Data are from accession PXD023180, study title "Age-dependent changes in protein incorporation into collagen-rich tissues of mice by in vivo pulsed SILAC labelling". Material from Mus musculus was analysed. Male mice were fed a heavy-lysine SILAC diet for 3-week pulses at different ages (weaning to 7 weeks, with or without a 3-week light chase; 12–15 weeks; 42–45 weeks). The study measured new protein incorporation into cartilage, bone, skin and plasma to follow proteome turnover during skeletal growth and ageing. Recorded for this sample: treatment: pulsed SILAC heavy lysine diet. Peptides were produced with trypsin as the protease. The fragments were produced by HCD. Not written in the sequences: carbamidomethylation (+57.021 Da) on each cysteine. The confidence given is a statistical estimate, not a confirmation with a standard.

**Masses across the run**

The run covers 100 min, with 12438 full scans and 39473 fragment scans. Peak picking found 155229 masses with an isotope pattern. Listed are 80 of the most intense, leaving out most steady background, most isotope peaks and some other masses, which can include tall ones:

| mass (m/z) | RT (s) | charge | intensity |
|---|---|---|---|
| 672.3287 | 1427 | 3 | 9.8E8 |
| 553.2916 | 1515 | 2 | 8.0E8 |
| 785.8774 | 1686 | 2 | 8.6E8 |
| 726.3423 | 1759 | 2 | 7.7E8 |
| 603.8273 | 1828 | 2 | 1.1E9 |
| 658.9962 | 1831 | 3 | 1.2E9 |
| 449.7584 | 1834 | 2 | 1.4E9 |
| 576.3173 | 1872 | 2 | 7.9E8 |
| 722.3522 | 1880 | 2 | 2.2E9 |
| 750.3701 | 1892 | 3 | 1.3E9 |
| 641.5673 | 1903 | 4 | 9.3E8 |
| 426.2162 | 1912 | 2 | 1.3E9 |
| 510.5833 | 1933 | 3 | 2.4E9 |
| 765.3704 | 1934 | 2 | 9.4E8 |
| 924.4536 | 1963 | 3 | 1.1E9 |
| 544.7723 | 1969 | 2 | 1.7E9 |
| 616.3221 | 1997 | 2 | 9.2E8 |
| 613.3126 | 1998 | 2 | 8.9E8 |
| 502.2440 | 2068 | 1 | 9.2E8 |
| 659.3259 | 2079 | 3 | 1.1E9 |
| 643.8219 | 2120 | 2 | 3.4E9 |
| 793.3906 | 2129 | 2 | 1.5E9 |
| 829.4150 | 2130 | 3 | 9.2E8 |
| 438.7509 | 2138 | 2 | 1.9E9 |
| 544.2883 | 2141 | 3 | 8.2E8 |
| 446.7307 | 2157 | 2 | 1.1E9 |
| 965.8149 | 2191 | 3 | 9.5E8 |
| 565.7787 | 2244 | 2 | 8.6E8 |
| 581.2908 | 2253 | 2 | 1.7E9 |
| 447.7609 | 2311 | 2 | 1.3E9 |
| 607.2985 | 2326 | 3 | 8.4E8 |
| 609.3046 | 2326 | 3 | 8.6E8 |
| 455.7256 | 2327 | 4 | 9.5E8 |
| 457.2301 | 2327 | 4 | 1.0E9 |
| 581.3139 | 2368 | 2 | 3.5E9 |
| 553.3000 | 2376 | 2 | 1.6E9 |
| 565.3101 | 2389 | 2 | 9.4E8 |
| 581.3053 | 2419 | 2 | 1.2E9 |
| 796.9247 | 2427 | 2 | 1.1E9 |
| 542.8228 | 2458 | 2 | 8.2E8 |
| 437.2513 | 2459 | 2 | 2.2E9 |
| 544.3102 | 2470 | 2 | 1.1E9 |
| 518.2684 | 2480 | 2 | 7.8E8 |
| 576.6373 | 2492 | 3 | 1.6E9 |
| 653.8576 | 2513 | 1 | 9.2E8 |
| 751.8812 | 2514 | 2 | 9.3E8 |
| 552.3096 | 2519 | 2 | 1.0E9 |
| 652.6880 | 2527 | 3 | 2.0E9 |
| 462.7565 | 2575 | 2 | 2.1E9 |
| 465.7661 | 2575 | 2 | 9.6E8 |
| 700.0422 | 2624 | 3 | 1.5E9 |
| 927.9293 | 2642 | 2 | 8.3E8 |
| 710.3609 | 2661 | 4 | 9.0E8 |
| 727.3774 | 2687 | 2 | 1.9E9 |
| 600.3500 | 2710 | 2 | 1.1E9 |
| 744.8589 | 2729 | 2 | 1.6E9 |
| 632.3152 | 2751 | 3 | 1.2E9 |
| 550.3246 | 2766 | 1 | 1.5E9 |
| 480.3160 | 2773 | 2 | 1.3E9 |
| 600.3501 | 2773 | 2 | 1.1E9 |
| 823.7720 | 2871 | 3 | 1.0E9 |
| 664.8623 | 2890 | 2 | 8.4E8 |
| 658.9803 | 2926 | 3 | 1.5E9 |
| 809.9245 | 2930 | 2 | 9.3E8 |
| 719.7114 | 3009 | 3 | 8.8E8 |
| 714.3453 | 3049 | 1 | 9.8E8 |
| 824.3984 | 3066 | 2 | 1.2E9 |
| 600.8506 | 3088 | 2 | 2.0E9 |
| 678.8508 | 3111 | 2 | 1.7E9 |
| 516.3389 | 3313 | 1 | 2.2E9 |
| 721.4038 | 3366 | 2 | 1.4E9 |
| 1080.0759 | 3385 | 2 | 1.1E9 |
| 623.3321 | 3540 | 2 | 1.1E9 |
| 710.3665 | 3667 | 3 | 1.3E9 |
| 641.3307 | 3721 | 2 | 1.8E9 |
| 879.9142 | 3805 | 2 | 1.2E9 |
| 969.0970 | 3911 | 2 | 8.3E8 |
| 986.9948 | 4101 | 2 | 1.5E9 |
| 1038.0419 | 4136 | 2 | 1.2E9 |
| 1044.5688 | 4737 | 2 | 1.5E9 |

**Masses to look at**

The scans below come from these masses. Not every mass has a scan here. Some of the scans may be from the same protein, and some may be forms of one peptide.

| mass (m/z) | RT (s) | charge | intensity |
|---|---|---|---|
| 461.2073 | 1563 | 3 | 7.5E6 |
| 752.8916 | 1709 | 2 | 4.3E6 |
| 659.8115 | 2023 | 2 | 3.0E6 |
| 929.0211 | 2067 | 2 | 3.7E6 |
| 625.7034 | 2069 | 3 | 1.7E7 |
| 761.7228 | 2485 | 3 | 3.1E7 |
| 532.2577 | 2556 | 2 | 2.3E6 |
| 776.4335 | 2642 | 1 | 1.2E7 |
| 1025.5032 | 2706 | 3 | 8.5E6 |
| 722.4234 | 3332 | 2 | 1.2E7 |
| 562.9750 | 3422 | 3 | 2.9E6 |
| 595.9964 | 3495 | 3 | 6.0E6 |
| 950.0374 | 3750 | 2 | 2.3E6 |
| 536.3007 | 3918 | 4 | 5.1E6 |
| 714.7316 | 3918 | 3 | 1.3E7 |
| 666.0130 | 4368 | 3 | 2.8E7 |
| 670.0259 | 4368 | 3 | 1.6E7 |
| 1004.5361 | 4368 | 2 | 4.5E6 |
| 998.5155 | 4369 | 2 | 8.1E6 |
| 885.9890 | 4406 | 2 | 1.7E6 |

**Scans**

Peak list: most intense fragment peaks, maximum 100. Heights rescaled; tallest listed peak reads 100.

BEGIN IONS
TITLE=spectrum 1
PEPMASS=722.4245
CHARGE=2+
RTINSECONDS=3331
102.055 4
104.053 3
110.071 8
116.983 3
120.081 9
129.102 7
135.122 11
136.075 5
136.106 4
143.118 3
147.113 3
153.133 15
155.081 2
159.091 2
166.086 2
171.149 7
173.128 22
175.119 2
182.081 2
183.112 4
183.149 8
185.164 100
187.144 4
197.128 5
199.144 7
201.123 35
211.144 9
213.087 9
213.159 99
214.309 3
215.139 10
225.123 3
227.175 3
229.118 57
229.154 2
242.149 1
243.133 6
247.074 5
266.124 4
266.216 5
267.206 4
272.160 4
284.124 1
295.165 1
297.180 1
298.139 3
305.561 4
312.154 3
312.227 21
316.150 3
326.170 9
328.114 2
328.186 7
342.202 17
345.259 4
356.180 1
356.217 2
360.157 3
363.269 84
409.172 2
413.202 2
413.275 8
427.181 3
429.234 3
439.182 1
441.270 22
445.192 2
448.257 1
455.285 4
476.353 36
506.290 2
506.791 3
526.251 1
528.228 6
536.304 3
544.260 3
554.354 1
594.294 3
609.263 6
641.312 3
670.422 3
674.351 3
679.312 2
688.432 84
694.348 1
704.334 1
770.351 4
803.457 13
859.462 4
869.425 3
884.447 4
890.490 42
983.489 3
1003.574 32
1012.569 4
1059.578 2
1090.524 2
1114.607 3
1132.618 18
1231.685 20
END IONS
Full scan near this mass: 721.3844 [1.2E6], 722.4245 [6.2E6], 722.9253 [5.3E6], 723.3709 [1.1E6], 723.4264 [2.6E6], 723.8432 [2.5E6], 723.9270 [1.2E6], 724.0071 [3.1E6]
Shortlist:
1. LVVEISDPDLPLK(+6): 0.99
Annotation: immonium E (102.055), y1-H2O (135.122), y1-NH3 (136.106), y1 (153.133), int. VV-CO (171.149), int. IS-CO (173.128), int. IS-H2O (183.112), int. LP-CO (183.149), a2 (185.164), int. VV (199.144), int. IS (201.123), int. LP (211.144), int. DP (213.087), b2 (213.159), int. EI-CO (215.139), int. EI-H2O (225.123), int. VE (229.118), int. EI (243.133), y2 (266.216), int. ISD-H2O (298.139), b3 (312.227), int. ISD (316.150), int. PDL (326.170), int. DPD (328.114), int. VVE (328.186), int. VEI (342.202), y3-H2O (345.259), y3 (363.269), int. ISDP (413.202), a4 (413.275), int. VEIS (429.234), b4 (441.270), int. EISD (445.192), y4 (476.353), int. PDLPL (536.304), b5 (554.354), y6-H2O (670.422), y6 (688.432), y7 (803.457), y8 (890.490), y9 (1003.574), y10-H2O (1114.607), y10 (1132.618), y11 (1231.685)

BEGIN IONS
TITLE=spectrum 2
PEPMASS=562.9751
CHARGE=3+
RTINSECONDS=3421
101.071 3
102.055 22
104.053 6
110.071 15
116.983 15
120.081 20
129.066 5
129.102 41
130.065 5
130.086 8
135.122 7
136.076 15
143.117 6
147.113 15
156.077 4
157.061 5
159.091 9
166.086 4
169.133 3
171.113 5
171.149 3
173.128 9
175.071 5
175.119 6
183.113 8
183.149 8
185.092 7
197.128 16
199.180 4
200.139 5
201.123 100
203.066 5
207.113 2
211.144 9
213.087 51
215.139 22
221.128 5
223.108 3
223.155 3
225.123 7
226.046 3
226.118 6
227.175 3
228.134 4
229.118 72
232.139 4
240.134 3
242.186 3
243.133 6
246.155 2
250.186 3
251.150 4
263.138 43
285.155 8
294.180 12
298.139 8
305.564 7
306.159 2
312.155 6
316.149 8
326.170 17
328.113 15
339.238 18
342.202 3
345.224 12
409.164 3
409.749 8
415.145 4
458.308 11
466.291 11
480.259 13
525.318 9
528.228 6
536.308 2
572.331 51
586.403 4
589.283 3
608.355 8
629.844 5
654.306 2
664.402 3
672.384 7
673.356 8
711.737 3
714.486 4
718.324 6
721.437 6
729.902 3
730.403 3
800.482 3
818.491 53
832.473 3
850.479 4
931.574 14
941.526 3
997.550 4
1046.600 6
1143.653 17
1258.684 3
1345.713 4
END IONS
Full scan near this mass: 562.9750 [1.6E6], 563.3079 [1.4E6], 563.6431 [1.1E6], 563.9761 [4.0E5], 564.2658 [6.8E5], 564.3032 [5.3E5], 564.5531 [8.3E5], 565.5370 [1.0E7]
Shortlist:
1. VEISDPDLPLKWFK: 0.99
Annotation: immonium E (102.055), immonium F (120.081), y1-H2O (129.102), y1-NH3 (130.086), y1 (147.113), immonium W (159.091), int. SD-CO (175.071), int. LP-CO (183.149), int. DP-CO (185.092), a2 (201.123), int. SD (203.066), int. LP (211.144), int. DP (213.087), int. EI-CO (215.139), int. EI-H2O (225.123), b2 (229.118), int. LK (242.186), int. EI (243.133), y2 (294.180), int. ISD-H2O (298.139), int. ISD (316.149), int. PDL (326.170), int. DPD (328.113), int. PLK (339.238), b3 (342.202), y6 2+ (409.749), int. SDPD (415.145), y7 2+ (466.291), y3 (480.259), int. PLKW (525.318), int. PDLPL (536.308), y9 2+ (572.331), y4 (608.355), y10 2+ (629.844), int. PDLPLK (664.402), int. PLKWF (672.384), y11 2+ (673.356), y5 (721.437), y12 2+ (729.902), y12 2+ iso1 (730.403), y6 (818.491), y7 (931.574), y8 (1046.600), y9 (1143.653), y10 (1258.684), y11 (1345.713)

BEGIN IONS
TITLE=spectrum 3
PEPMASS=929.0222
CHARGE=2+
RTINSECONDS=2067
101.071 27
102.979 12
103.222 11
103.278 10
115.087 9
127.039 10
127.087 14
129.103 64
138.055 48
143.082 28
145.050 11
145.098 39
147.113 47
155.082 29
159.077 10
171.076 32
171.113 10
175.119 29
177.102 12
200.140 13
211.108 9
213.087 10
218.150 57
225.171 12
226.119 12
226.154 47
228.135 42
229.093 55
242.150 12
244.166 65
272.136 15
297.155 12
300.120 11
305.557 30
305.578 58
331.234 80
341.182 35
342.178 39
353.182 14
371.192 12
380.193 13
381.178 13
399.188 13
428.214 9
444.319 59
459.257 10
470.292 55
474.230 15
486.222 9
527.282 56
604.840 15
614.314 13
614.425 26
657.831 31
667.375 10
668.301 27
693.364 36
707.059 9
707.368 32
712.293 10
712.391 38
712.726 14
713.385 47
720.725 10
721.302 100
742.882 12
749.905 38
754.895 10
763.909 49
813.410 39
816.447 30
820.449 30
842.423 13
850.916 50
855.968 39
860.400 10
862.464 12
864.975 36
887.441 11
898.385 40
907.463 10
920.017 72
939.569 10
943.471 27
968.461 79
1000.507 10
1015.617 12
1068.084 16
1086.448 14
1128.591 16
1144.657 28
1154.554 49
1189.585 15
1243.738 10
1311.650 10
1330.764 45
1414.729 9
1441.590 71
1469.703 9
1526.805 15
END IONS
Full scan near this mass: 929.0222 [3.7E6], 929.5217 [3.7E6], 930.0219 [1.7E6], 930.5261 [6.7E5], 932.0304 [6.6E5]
Shortlist:
1. KPDSVSVETGKDAVILAK: 0.99
Annotation: y1-H2O (129.103), y1 (147.113), y2-H2O (200.140), y2 (218.150), b2 (226.154), int. PDS (300.120), y3 (331.234), b3 (341.182), int. PDSV (399.188), b4 (428.214), y4 (444.319), int. PDSVS (486.222), b5 (527.282), b6 (614.314), y6 (614.425), b13 2+ (657.831), b14 2+ (707.368), b7 (713.385), b15-H2O 2+ (754.895), b15 2+ (763.909), y16 2+ (816.447), b16 2+ (820.449), b8 (842.423), b17 2+ (855.968), y17 2+ (864.975), precursor-H2O 2+ (920.017), b9 (943.471), y10 (1015.617), b11 (1128.591), y11 (1144.657), y12 (1243.738), y13 (1330.764), b15 (1526.805)

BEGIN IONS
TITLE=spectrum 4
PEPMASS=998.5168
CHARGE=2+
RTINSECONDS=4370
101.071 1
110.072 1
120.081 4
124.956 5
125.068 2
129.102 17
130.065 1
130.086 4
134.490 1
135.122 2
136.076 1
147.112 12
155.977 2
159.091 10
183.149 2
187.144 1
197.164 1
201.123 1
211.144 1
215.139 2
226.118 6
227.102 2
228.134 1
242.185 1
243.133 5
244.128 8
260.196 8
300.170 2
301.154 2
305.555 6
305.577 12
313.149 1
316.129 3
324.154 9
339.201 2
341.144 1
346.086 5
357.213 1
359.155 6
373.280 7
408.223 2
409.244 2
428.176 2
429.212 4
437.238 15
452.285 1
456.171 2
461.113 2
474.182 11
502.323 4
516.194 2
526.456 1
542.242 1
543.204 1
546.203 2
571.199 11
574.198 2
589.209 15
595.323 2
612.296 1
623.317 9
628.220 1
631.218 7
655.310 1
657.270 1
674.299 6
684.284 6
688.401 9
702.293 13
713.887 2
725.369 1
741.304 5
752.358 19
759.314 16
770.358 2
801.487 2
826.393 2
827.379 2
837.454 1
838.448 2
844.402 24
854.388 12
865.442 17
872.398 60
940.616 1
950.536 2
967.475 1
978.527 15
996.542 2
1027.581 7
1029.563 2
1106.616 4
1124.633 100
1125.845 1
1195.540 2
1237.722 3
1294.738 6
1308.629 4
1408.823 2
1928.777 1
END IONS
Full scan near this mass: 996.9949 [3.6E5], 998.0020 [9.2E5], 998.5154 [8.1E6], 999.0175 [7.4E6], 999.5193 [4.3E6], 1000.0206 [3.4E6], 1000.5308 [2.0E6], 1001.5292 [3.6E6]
Shortlist:
1. KDDDDLGIPPEIWELLK: 0.99
Annotation: y1-H2O (129.102), y1-NH3 (130.086), y1 (147.112), immonium W (159.091), int. IP-CO (183.149), int. IP (211.144), int. EI-CO (215.139), b2-H2O (226.118), b2-NH3 (227.102), y2-H2O (242.185), int. EI (243.133), b2 (244.128), y2 (260.196), int. IW (300.170), int. WE (316.129), int. PPE (324.154), b3-H2O (341.144), int. DDD (346.086), b3 (359.155), y3 (373.280), int. EIW (429.212), int. IPPE (437.238), b4-H2O (456.171), int. DDDD (461.113), b4 (474.182), y4 (502.323), b5-H2O (571.199), b5 (589.209), int. PPEIW (623.317), int. PEIWE (655.310), a6 (674.299), b6-H2O (684.284), y5 (688.401), b6 (702.293), b7-H2O (741.304), int. PPEIWE (752.358), b7 (759.314), y6 (801.487), a8 (844.402), b8-H2O (854.388), b8 (872.398), y8 (1027.581), y9-H2O (1106.616), y9 (1124.633), b11 (1195.540), y10 (1237.722), y11 (1294.738), b12 (1308.629)

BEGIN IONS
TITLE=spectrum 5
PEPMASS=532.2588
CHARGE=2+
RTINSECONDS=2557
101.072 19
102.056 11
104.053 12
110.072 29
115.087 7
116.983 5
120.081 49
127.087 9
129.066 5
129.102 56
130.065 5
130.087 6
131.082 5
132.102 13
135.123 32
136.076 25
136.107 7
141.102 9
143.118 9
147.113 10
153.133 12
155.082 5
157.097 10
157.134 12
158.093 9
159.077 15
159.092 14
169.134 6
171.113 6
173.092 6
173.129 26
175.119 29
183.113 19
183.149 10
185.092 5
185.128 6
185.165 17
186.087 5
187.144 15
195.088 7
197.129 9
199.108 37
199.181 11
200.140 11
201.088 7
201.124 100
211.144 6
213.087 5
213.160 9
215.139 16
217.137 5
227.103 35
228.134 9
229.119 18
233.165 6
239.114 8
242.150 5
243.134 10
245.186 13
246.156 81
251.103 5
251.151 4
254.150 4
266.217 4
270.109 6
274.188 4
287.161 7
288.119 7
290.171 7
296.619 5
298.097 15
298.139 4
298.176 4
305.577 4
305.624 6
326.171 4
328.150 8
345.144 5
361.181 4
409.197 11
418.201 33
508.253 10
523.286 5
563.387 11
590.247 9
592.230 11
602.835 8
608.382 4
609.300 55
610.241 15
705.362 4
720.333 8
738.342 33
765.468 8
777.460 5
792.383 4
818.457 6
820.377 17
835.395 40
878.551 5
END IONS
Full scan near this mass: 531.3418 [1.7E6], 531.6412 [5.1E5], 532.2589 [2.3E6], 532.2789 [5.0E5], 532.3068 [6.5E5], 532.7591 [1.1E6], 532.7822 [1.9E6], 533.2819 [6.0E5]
Shortlist:
1. DLPETFDAR: 0.99
Annotation: immonium E (102.056), immonium F (120.081), y1-NH3 (158.093), y1 (175.119), a2 (201.124), b2 (229.119), y2 (246.156), a3 (298.176), b3 (326.171), int. PET (328.150), y3 (361.181), y7-H2O 2+ (409.197), y7 2+ (418.201), y4 (508.253), int. PETFD (590.247), y5 (609.300), y6-H2O (720.333), y6 (738.342), y7 (835.395)

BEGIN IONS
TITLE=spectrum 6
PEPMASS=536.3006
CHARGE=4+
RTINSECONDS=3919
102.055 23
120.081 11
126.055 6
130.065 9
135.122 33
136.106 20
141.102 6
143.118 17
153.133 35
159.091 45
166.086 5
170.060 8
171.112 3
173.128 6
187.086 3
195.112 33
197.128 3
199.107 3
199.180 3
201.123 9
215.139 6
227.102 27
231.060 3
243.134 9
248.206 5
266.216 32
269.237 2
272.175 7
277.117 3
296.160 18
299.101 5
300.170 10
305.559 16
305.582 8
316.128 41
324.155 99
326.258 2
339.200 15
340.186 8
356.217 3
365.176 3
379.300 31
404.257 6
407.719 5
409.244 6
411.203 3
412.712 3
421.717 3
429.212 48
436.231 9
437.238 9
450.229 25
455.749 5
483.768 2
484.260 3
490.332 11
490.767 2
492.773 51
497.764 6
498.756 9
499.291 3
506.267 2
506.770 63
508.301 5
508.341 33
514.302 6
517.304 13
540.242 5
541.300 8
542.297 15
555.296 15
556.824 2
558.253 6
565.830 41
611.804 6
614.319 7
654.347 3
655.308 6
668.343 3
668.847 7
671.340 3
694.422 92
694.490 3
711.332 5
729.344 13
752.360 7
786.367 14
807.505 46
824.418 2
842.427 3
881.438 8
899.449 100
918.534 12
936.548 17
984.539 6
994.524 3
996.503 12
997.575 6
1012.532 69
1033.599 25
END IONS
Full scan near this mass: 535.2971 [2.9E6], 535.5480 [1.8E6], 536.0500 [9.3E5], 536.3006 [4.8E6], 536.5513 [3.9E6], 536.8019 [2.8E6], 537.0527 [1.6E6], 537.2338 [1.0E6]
Shortlist:
1. K(+6)K(+6)DDDDLGIPPEIWELLK(+6): 0.99
Annotation: immonium E (102.055), b2 2+ (135.122), y1-NH3 (136.106), int. LG-CO (143.118), y1 (153.133), immonium W (159.091), int. LG (171.112), int. PP (195.112), int. PE-CO (199.107), int. EI-CO (215.139), int. PE (227.102), int. DD (231.060), int. EI (243.134), y2-H2O (248.206), y2 (266.216), b2 (269.237), int. IW-CO (272.175), int. IW (300.170), int. WE (316.128), int. PPE (324.155), y5-NH3 2+ (339.200), int. PEI (340.186), int. ELL (356.217), b6 2+ (365.176), y3 (379.300), y6 2+ (404.257), int. EIW-H2O (411.203), b7-H2O 2+ (412.712), b7 2+ (421.717), int. EIW (429.212), int. IPPE (437.238), b8 2+ (450.229), y4-H2O (490.332), b9-H2O 2+ (497.764), b4 (499.291), b9 2+ (506.770), y8-H2O 2+ (508.301), y4 (508.341), y8 2+ (517.304), int. IWEL (542.297), b10 2+ (555.296), y9-H2O 2+ (556.824), int. EIWE (558.253), y9 2+ (565.830), b5 (614.319), int. PEIWE (655.308), b12 2+ (668.343), y5 (694.422), b6-H2O (711.332), b6 (729.344), int. PPEIWE (752.360), y6 (807.505), b7-H2O (824.418), b7 (842.427), b8-H2O (881.438), b8 (899.449), y7-H2O (918.534), y7 (936.548), a9 (984.539), b9-H2O (994.524), b9 (1012.532), y8 (1033.599)

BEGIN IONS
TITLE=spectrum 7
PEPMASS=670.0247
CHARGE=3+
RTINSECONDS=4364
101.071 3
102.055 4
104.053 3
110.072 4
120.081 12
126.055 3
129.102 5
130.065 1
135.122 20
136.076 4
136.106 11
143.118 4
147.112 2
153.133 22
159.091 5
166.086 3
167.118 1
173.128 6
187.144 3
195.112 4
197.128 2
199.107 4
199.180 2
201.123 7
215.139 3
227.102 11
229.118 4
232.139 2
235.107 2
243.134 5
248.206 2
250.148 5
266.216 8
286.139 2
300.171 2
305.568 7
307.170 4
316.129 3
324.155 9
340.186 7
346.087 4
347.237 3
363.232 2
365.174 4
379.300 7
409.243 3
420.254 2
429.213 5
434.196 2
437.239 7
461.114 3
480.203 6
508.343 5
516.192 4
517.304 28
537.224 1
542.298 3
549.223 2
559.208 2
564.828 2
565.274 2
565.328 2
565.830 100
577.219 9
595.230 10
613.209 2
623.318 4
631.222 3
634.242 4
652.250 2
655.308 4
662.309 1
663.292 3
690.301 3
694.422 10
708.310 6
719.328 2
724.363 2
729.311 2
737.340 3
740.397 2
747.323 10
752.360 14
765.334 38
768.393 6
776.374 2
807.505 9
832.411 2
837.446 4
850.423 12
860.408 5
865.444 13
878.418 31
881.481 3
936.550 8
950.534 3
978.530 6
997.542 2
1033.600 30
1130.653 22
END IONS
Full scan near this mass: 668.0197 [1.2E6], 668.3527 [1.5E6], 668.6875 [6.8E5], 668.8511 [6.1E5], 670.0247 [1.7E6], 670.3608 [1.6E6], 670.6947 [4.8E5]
Against scan 6, the neutral mass is about 134.12 Da lighter. Recurring here: scan 6's y3, y4, y5, y6, y7, y8, y8 2+ and y9 2+. Shifted by that mass: scan 6's b4 to 365.174 (b3 here), b5 to 480.203 (b4 here), b6 to 595.230 (b5 here), b7 to 708.310 (b6 here), b8 to 765.334 (b7 here).
Shortlist:
1. K(+6)DDDDLGIPPEIWELLK(+6): 0.99
Annotation: immonium E (102.055), y1-H2O (135.122), y1-NH3 (136.106), y1 (153.133), immonium W (159.091), int. PP-CO (167.118), int. PP (195.112), int. PE-CO (199.107), int. DL-CO (201.123), int. EI-CO (215.139), int. PE (227.102), int. DL (229.118), b2-H2O (232.139), int. EI (243.134), y2-H2O (248.206), b2 (250.148), y2 (266.216), int. DLG (286.139), int. IW (300.171), int. WE (316.129), int. PPE (324.155), int. PEI (340.186), int. DDD (346.087), b3 (365.174), y3 (379.300), int. EIW (429.213), int. IPPE (437.239), int. DDDD (461.114), b4 (480.203), y4 (508.343), y8 2+ (517.304), int. IWEL (542.298), y9 2+ (565.830), b5-H2O (577.219), b5 (595.230), int. PPEIW (623.318), int. PEIWE (655.308), b6-H2O (690.301), y5 (694.422), b6 (708.310), a7 (737.340), b7-H2O (747.323), int. PPEIWE (752.360), b7 (765.334), int. PEIWEL (768.393), y6 (807.505), a8 (850.423), b8-H2O (860.408), b8 (878.418), y7 (936.550), y8 (1033.600), y9 (1130.653)

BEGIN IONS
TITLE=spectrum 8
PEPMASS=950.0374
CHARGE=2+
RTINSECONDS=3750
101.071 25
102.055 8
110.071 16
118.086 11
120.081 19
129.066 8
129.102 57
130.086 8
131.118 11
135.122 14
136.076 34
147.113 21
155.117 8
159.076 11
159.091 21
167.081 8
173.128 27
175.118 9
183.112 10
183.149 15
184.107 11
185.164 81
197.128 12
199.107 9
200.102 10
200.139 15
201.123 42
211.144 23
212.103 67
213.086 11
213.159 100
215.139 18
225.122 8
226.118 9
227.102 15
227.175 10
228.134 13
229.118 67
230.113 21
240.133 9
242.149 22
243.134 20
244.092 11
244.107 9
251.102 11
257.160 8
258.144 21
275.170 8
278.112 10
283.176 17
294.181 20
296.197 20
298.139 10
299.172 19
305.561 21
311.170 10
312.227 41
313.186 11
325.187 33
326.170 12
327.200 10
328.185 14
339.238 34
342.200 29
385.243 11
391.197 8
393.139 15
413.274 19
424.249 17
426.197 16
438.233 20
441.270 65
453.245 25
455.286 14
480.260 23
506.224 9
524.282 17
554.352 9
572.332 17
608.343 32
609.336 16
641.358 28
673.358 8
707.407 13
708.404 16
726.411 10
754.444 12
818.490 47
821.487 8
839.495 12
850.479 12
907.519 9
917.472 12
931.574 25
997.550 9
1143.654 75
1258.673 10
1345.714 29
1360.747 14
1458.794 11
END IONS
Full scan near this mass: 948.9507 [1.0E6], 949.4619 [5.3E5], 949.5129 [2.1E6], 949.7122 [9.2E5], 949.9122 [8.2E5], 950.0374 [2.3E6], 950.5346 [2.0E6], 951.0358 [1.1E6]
Against scan 2, the neutral mass is about 212.16 Da heavier. Shared peaks include scan 2's y3, y6, y7, y9, y9 2+, y10, y11 and y11 2+. Shifted by that mass: that scan's b2 to 441.270 (b4 here), b3 to 554.352 (b5 here).
Shortlist:
1. LVVEISDPDLPLKWFK: 0.99
Annotation: immonium E (102.055), immonium F (120.081), y1-H2O (129.102), y1-NH3 (130.086), y1 (147.113), immonium W (159.091), a2 (185.164), b2 (213.159), y2 (294.181), b3 (312.227), int. PDL (326.170), int. VVE (328.185), int. PLK (339.238), int. VEI (342.200), a4 (413.274), b4 (441.270), y3 (480.260), b5 (554.352), y9 2+ (572.332), y11 2+ (673.358), y6 (818.490), y7 (931.574), y9 (1143.654), y10 (1258.673), y11 (1345.714), y12 (1458.794)

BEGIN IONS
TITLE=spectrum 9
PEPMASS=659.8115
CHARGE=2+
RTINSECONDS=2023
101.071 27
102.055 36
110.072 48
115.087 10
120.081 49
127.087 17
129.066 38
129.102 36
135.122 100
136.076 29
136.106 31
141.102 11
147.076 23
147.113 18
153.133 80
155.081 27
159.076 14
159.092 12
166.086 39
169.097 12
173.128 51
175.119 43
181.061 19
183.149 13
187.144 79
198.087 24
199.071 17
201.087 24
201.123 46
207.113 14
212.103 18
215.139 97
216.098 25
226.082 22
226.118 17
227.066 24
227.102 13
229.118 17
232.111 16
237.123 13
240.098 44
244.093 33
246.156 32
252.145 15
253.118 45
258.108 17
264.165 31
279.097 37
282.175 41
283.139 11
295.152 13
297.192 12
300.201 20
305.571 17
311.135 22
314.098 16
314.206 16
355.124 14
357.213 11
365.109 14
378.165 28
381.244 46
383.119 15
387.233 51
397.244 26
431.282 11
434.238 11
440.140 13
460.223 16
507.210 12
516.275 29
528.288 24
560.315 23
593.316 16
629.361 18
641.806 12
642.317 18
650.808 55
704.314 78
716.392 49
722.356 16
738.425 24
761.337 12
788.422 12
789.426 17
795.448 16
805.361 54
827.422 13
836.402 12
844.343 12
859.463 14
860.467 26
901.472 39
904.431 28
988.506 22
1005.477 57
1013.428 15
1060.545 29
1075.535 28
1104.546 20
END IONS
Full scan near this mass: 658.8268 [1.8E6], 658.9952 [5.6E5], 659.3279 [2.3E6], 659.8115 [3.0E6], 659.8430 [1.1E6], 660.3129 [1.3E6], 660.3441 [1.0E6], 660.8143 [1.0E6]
Shortlist:
1. QDSSGQSLESFK(+6): 0.99
Annotation: a1 (101.071), immonium E (102.055), immonium F (120.081), y1-H2O (135.122), y1-NH3 (136.106), y1 (153.133), a2 (216.098), b2-H2O (226.082), b2-NH3 (227.066), b2 (244.093), y2 (300.201), b3-NH3 (314.098), y3 (387.233), y4 (516.275), y5 (629.361), precursor-H2O 2+ (650.808), y6 (716.392), y7-NH3 (827.422), y8 (901.472), y9 (988.506), y10 (1075.535)

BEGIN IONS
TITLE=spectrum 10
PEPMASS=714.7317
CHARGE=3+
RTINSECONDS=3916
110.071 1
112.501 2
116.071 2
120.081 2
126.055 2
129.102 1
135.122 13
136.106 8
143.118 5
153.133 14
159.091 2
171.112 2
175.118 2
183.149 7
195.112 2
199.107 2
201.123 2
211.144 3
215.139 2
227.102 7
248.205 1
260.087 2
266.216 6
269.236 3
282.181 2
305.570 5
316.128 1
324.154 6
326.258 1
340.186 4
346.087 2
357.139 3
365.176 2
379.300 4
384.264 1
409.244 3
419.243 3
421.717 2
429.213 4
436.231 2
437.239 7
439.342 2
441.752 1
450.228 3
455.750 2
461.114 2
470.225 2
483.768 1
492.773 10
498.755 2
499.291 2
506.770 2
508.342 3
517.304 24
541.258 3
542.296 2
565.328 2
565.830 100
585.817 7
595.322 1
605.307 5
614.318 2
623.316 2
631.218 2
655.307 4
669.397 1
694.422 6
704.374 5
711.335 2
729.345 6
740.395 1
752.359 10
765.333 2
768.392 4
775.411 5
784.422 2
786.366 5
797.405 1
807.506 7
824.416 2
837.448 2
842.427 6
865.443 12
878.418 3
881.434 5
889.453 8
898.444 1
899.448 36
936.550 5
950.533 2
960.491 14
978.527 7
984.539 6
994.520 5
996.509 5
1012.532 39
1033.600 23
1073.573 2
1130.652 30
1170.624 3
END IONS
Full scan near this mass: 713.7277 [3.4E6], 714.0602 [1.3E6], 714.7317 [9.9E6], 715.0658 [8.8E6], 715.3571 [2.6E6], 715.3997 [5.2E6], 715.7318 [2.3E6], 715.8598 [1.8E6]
Same neutral mass as scan 6, in a different charge state and at about the same time. Shared peaks include that scan's y3, y4, y5, y6, y7, y8, y8 2+ and y9 2+.
Shortlist:
1. K(+6)K(+6)DDDDLGIPPEIWELLK(+6): 0.99
Annotation: b2 2+ (135.122), y1-NH3 (136.106), int. LG-CO (143.118), y1 (153.133), immonium W (159.091), int. LG (171.112), int. IP-CO (183.149), int. PP (195.112), int. PE-CO (199.107), int. IP (211.144), int. PE (227.102), y2-H2O (248.205), y2 (266.216), b2 (269.236), int. WE (316.128), int. PPE (324.154), int. PEI (340.186), int. DDD (346.087), b6 2+ (365.176), y3 (379.300), b3 (384.264), b7 2+ (421.717), int. EIW (429.213), int. IPPE (437.239), b8 2+ (450.228), int. DDDD (461.114), b4 (499.291), b9 2+ (506.770), y4 (508.342), y8 2+ (517.304), int. IWEL (542.296), y9 2+ (565.830), b5 (614.318), int. PPEIW (623.316), int. PEIWE (655.307), y5 (694.422), b6-H2O (711.335), b6 (729.345), int. PPEIWE (752.359), int. PEIWEL (768.392), y6 (807.506), b7-H2O (824.416), b7 (842.427), b8-H2O (881.434), b8 (899.448), y7 (936.550), a9 (984.539), b9-H2O (994.520), b9 (1012.532), y8 (1033.600), y9 (1130.652)

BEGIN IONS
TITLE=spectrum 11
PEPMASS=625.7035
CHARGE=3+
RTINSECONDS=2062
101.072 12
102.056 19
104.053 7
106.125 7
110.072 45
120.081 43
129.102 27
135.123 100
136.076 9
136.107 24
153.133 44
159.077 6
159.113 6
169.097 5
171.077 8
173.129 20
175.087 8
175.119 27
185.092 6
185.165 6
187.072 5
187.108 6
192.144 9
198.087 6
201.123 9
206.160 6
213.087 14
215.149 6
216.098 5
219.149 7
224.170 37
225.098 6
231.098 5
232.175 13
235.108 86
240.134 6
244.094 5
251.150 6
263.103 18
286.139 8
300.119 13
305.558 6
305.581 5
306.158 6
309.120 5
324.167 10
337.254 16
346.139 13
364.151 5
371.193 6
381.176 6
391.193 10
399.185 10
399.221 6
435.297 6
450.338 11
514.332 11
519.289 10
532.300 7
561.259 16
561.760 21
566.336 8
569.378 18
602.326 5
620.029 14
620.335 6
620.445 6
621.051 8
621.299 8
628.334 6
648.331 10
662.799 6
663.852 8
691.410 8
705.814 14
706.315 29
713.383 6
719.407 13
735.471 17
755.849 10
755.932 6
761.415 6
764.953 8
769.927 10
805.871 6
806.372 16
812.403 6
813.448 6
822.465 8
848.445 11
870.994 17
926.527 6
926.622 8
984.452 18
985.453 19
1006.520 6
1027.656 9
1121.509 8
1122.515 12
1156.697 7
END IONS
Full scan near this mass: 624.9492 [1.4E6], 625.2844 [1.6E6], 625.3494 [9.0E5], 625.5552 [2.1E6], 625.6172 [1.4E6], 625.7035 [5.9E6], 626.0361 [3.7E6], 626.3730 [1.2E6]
Shortlist:
1. K(+6)PDSVSVETGK(+6)DAVILAK(+6): 0.99
Annotation: immonium E (102.056), y1-H2O (135.123), y1-NH3 (136.107), y1 (153.133), y2-H2O (206.160), b2-NH3 (215.149), y2 (224.170), b2 (232.175), int. DAV (286.139), int. PDS (300.119), y3 (337.254), int. PDSV (399.185), int. DAVI (399.221), y8 2+ (435.297), y4 (450.338), y10 2+ (514.332), b6-H2O (602.326), precursor-NH3 3+ (620.029), b6 (620.335), y6 (620.445), b12 2+ (628.334), b13 2+ (663.852), a7 (691.410), b14 2+ (713.383), b7 (719.407), y7 (735.471), b15-NH3 2+ (761.415), y15 2+ (764.953), b15 2+ (769.927), y16 2+ (822.465), b8 (848.445), y17 2+ (870.994), b10 (1006.520), y10 (1027.656), y11 (1156.697)

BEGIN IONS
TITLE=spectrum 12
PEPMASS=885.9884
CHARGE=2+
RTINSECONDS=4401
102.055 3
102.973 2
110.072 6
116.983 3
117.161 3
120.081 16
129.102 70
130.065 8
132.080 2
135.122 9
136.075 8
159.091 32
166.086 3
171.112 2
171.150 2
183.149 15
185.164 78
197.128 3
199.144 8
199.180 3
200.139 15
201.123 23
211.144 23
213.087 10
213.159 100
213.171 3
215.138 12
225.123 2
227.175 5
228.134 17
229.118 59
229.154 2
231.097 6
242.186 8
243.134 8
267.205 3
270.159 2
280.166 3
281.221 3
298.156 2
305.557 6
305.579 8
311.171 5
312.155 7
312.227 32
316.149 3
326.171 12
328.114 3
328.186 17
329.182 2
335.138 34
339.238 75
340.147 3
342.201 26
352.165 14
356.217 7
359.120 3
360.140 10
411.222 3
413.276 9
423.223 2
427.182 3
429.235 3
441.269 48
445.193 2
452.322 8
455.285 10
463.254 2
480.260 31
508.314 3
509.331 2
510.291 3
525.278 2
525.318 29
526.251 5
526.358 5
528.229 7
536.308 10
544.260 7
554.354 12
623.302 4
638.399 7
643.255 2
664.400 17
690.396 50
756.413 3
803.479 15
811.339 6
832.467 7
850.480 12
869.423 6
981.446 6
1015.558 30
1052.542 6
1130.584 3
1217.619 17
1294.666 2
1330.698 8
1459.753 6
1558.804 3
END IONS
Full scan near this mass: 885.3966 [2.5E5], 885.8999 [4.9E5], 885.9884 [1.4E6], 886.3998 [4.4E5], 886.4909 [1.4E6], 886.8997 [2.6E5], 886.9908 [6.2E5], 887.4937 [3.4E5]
Compared with scan 8, this peptide measures about 128.10 Da lighter. Recurring here: that scan's b2, b3, b4 and b5. Moved by the same mass: scan 8's y2 to 166.086 (y1 here), y3 to 352.165 (y2 here), y6 to 690.396 (y5 here), y7 to 803.479 (y6 here), y9 to 1015.558 (y8 here).
Shortlist:
1. LVVEISDPDLPLKWF: 0.99
Annotation: immonium E (102.055), immonium F (120.081), immonium W (159.091), y1 (166.086), a2 (185.164), b2 (213.159), b3 (312.227), int. ISD (316.149), int. PDL (326.171), int. DPD (328.114), int. VVE (328.186), int. PLK (339.238), int. VEI (342.201), y2 (352.165), a4 (413.276), int. PDLP (423.223), int. VEIS (429.235), b4 (441.269), int. EISD (445.193), int. LPLK (452.322), y3 (480.260), int. PLKW (525.318), a5 (526.358), int. PDLPL (536.308), b5 (554.354), int. PDLPLK (664.400), y5 (690.396), b7 (756.413), y6 (803.479), y8 (1015.558), y9 (1130.584), y10 (1217.619), y11 (1330.698), y12 (1459.753), y13 (1558.804)

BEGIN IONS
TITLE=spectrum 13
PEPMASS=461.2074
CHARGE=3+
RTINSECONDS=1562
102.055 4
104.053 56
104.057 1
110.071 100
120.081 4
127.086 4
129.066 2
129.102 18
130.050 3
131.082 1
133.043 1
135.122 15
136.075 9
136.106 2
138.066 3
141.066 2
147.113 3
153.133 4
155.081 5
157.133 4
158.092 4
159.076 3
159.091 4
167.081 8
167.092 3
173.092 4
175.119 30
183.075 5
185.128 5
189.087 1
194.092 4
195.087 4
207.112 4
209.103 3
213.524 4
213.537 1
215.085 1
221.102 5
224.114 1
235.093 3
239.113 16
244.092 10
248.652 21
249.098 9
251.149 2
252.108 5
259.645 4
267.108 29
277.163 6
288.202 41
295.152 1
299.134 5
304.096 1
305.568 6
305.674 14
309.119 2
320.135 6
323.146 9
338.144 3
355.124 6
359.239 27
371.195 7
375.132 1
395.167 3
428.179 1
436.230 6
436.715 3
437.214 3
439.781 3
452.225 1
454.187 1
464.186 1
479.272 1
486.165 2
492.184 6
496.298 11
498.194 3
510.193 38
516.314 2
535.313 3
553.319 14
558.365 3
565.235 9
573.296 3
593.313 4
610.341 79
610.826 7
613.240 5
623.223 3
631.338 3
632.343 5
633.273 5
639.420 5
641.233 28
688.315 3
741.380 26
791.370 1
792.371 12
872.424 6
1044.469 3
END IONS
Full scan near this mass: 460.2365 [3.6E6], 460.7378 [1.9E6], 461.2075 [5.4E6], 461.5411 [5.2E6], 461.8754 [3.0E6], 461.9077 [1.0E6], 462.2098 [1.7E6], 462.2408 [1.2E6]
Shortlist:
1. HEAGDMMGGHAIR: 0.99
Annotation: immonium E (102.055), immonium M (104.053), immonium H (110.071), int. AG (129.066), int. AI-CO (157.133), y1-NH3 (158.092), int. GH-CO (167.092), y1 (175.119), int. AI (185.128), int. GH (195.087), int. HA (209.103), a2 (239.113), int. AGD (244.092), y4 2+ (248.652), b2-H2O (249.098), int. GGH (252.108), b2 (267.108), y5 2+ (277.163), y2 (288.202), int. GDM (304.096), y6 2+ (305.674), b3-H2O (320.135), int. GGHA (323.146), b3 (338.144), y3 (359.239), y7 2+ (371.195), int. AGDM (375.132), b4 (395.167), y8 2+ (436.715), y4-NH3 (479.272), b5-H2O (492.184), y4 (496.298), b5 (510.193), y5 (553.319), y6-NH3 (593.313), y6 (610.341), a6 (613.240), b6-H2O (623.223), b6 (641.233), y7 (741.380), y8 (872.424), y10 (1044.469)

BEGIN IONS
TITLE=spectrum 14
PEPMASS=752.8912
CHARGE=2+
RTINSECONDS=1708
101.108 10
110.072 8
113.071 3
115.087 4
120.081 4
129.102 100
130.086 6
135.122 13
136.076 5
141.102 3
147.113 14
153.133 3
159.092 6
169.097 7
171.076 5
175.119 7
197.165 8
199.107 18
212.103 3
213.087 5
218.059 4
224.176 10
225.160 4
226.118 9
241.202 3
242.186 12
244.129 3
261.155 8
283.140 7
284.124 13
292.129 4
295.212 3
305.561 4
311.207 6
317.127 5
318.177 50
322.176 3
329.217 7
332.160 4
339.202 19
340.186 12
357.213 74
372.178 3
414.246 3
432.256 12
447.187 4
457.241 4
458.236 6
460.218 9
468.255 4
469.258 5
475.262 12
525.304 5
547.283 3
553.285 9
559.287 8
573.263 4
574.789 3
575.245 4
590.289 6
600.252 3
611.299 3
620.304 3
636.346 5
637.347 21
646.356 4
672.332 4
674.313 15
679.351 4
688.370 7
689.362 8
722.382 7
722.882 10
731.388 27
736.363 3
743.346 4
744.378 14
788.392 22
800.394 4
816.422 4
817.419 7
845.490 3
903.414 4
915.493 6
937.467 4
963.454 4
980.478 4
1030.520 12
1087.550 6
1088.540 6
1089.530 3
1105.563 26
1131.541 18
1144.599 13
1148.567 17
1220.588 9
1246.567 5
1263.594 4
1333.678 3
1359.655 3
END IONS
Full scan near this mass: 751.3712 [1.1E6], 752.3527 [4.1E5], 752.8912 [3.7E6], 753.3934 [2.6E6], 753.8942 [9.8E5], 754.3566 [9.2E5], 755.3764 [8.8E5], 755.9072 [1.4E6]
Shortlist:
1. KLDPAYQVDR(cit)GNK: 0.90
Annotation: a1 (101.108), y1-H2O (129.102), y1-NH3 (130.086), immonium Y (136.076), int. PA-CO (141.102), y1 (147.113), int. PA (169.097), int. DP (213.087), b2-H2O (224.176), b2-NH3 (225.160), b2 (242.186), y2-NH3 (244.129), y2 (261.155), int. DPA (284.124), int. YQ (292.129), y3 (318.177), a3 (329.217), int. PAY (332.160), b3-H2O (339.202), b3-NH3 (340.186), b3 (357.213), int. DPAY (447.187), y4-NH3 (458.236), int. PAYQ (460.218), y4 (475.262), b5 (525.304), int. PAYQV (559.287), y5-NH3 (573.263), y10 2+ (574.789), y5 (590.289), y6-NH3 (672.332), int. PAYQVD (674.313), b6 (688.370), y6 (689.362), precursor-NH3 2+ (744.378), y7-NH3 (800.394), b7 (816.422), y7 (817.419), b8 (915.493), y8-NH3 (963.454), y8 (980.478), b9 (1030.520), y10-NH3 (1131.541), y10 (1148.567), y11-NH3 (1246.567), y11 (1263.594), y12-NH3 (1359.655)

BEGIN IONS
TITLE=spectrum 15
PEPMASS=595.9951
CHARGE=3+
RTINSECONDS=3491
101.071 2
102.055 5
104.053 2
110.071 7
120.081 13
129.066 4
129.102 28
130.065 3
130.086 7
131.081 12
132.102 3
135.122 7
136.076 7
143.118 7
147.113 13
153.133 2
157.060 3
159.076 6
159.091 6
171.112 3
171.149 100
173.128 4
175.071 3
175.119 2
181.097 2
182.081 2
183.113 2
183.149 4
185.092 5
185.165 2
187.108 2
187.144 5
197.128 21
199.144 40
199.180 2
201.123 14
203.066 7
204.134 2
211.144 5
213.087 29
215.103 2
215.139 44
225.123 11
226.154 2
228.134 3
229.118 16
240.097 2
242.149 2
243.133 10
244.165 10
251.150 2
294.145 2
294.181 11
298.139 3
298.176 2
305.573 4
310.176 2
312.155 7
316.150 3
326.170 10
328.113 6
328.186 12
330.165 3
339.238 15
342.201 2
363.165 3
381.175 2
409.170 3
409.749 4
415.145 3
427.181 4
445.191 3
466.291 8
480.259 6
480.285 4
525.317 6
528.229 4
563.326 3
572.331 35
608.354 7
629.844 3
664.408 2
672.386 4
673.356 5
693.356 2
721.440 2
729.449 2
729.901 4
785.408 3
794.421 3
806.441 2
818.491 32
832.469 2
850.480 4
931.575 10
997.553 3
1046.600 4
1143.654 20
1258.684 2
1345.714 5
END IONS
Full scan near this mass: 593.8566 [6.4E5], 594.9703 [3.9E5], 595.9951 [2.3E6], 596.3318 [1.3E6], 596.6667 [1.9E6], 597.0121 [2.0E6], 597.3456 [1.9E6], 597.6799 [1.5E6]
Relative to scan 2, this peptide measures about 99.06 Da heavier. Shared peaks include that scan's y8, y9, y9 2+, y10, y10 2+, y11, y11 2+ and y12 2+. Moved by the same mass: that scan's b2 to 328.186 (b3 here).
Shortlist:
1. VVEISDPDLPLKWFK: 0.99
Annotation: immonium E (102.055), immonium F (120.081), y1-H2O (129.102), y1-NH3 (130.086), y1 (147.113), immonium W (159.091), a2 (171.149), int. IS-CO (173.128), int. SD-CO (175.071), int. IS-H2O (183.113), int. LP-CO (183.149), int. DP-CO (185.092), b2 (199.144), int. IS (201.123), int. SD (203.066), int. LP (211.144), int. DP (213.087), int. EI-CO (215.139), int. EI-H2O (225.123), int. VE (229.118), int. EI (243.133), y2 (294.181), int. ISD-H2O (298.139), b3-H2O (310.176), int. EIS-H2O (312.155), int. ISD (316.150), int. PDL (326.170), int. DPD (328.113), b3 (328.186), int. EIS (330.165), int. PLK (339.238), int. VEI (342.201), y6 2+ (409.749), int. SDPD (415.145), int. EISD (445.191), y7 2+ (466.291), y3 (480.259), int. PLKW (525.317), y9-H2O 2+ (563.326), y9 2+ (572.331), y4 (608.354), y10 2+ (629.844), int. PLKWF (672.386), y11 2+ (673.356), y5 (721.440), y12 2+ (729.901), y13 2+ (794.421), y6 (818.491), y7 (931.575), y8 (1046.600), y9 (1143.654), y10 (1258.684), y11 (1345.714)

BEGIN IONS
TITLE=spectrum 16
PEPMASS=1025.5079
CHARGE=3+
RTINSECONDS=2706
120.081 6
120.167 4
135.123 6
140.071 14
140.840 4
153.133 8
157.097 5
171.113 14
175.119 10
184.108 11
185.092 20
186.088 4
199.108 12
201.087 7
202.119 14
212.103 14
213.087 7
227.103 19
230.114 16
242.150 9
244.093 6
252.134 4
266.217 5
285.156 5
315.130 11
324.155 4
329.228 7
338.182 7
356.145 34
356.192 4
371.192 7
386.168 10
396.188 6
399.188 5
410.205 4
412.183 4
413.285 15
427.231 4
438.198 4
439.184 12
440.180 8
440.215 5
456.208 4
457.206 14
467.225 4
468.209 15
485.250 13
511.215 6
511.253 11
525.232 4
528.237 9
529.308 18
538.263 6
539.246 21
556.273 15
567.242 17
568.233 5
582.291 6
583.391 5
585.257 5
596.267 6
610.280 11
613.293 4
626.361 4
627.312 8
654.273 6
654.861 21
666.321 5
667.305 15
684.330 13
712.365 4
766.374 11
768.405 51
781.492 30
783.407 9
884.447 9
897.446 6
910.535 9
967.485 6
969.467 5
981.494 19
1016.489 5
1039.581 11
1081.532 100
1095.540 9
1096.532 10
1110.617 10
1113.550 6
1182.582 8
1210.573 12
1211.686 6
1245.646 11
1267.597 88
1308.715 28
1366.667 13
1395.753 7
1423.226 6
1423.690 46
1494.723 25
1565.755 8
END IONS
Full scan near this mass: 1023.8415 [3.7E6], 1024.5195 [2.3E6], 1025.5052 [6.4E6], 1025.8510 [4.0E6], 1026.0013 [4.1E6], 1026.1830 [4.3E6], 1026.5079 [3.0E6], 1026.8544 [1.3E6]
Shortlist:
1. QTPEEPPK(+6)EAPPEDQSPTAEEPTGIFLK(+6): 0.99
Annotation: immonium F (120.081), y1-H2O (135.123), y1 (153.133), a2 (202.119), b2-H2O (212.103), b2-NH3 (213.087), b2 (230.114), y2 (266.217), int. EPP (324.155), int. PPK(+6) (329.228), int. PEE (356.145), int. PTAE (399.188), y3 (413.285), b4-H2O (438.198), b4-NH3 (439.184), b4 (456.208), int. PPK(+6)EA (529.308), b5-H2O (567.242), y5 (583.391), b5 (585.257), int. PPK(+6)EAP (626.361), int. PPEDQS (654.273), y12 2+ (654.861), y7 (781.492), y16 2+ (884.447), y8 (910.535), y18 2+ (981.494), y9 (1039.581), y20 2+ (1081.532), b10-H2O (1095.540), b10-NH3 (1096.532), y10 (1110.617), b10 (1113.550), y23 2+ (1245.646), y12 (1308.715), y13 (1395.753), y26 2+ (1423.226)

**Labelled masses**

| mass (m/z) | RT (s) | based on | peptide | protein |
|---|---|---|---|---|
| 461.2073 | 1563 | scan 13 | HEAGDMMGGHAIR | Ctsb |
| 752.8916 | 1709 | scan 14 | KLDPAYQVDR(cit)GNK | Mybpc2 |
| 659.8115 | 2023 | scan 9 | QDSSGQSLESFK(+6) | Mybpc2 |
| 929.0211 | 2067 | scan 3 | KPDSVSVETGKDAVILAK | Mybpc2 |
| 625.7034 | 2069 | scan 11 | K(+6)PDSVSVETGK(+6)DAVILAK(+6) | Mybpc2 |
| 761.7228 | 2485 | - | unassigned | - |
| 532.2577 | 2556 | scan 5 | DLPETFDAR | Ctsb |
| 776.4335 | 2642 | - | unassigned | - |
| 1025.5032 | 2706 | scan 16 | QTPEEPPK(+6)EAPPEDQSPTAEEPTGIFLK(+6) | Mybpc2 |
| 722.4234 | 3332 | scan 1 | LVVEISDPDLPLK(+6) | Mybpc2 |
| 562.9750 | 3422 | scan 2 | VEISDPDLPLKWFK | Mybpc2 |
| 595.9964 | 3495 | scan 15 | VVEISDPDLPLKWFK | Mybpc2 |
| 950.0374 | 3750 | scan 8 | LVVEISDPDLPLKWFK | Mybpc2 |
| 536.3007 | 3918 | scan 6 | K(+6)K(+6)DDDDLGIPPEIWELLK(+6) | Mybpc2 |
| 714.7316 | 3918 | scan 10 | K(+6)K(+6)DDDDLGIPPEIWELLK(+6) | Mybpc2 |
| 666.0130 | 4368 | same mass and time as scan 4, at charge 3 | KDDDDLGIPPEIWELLK | Mybpc2 |
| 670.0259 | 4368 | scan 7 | K(+6)DDDDLGIPPEIWELLK(+6) | Mybpc2 |
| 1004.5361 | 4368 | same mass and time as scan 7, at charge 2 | K(+6)DDDDLGIPPEIWELLK(+6) | Mybpc2 |
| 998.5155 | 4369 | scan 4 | KDDDDLGIPPEIWELLK | Mybpc2 |
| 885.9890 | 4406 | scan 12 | LVVEISDPDLPLKWF | Mybpc2 |

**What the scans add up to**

- Scans 1, 2, 3, 4, 6, 7, 8, 9, 10, 11, 12, 14, 15 and 16: 11 peptides of Myosin-binding protein C, fast-type (Mybpc2, Q5XKE0). These scans cover residues 25-70, 154-165, 197-214, 256-268 and 271-286 of its 1136 residues.
- Scans 5 and 13: 2 peptides of Cathepsin B (Ctsb, P10605). These scans cover residues 79-87 and 269-281 of its 339 residues.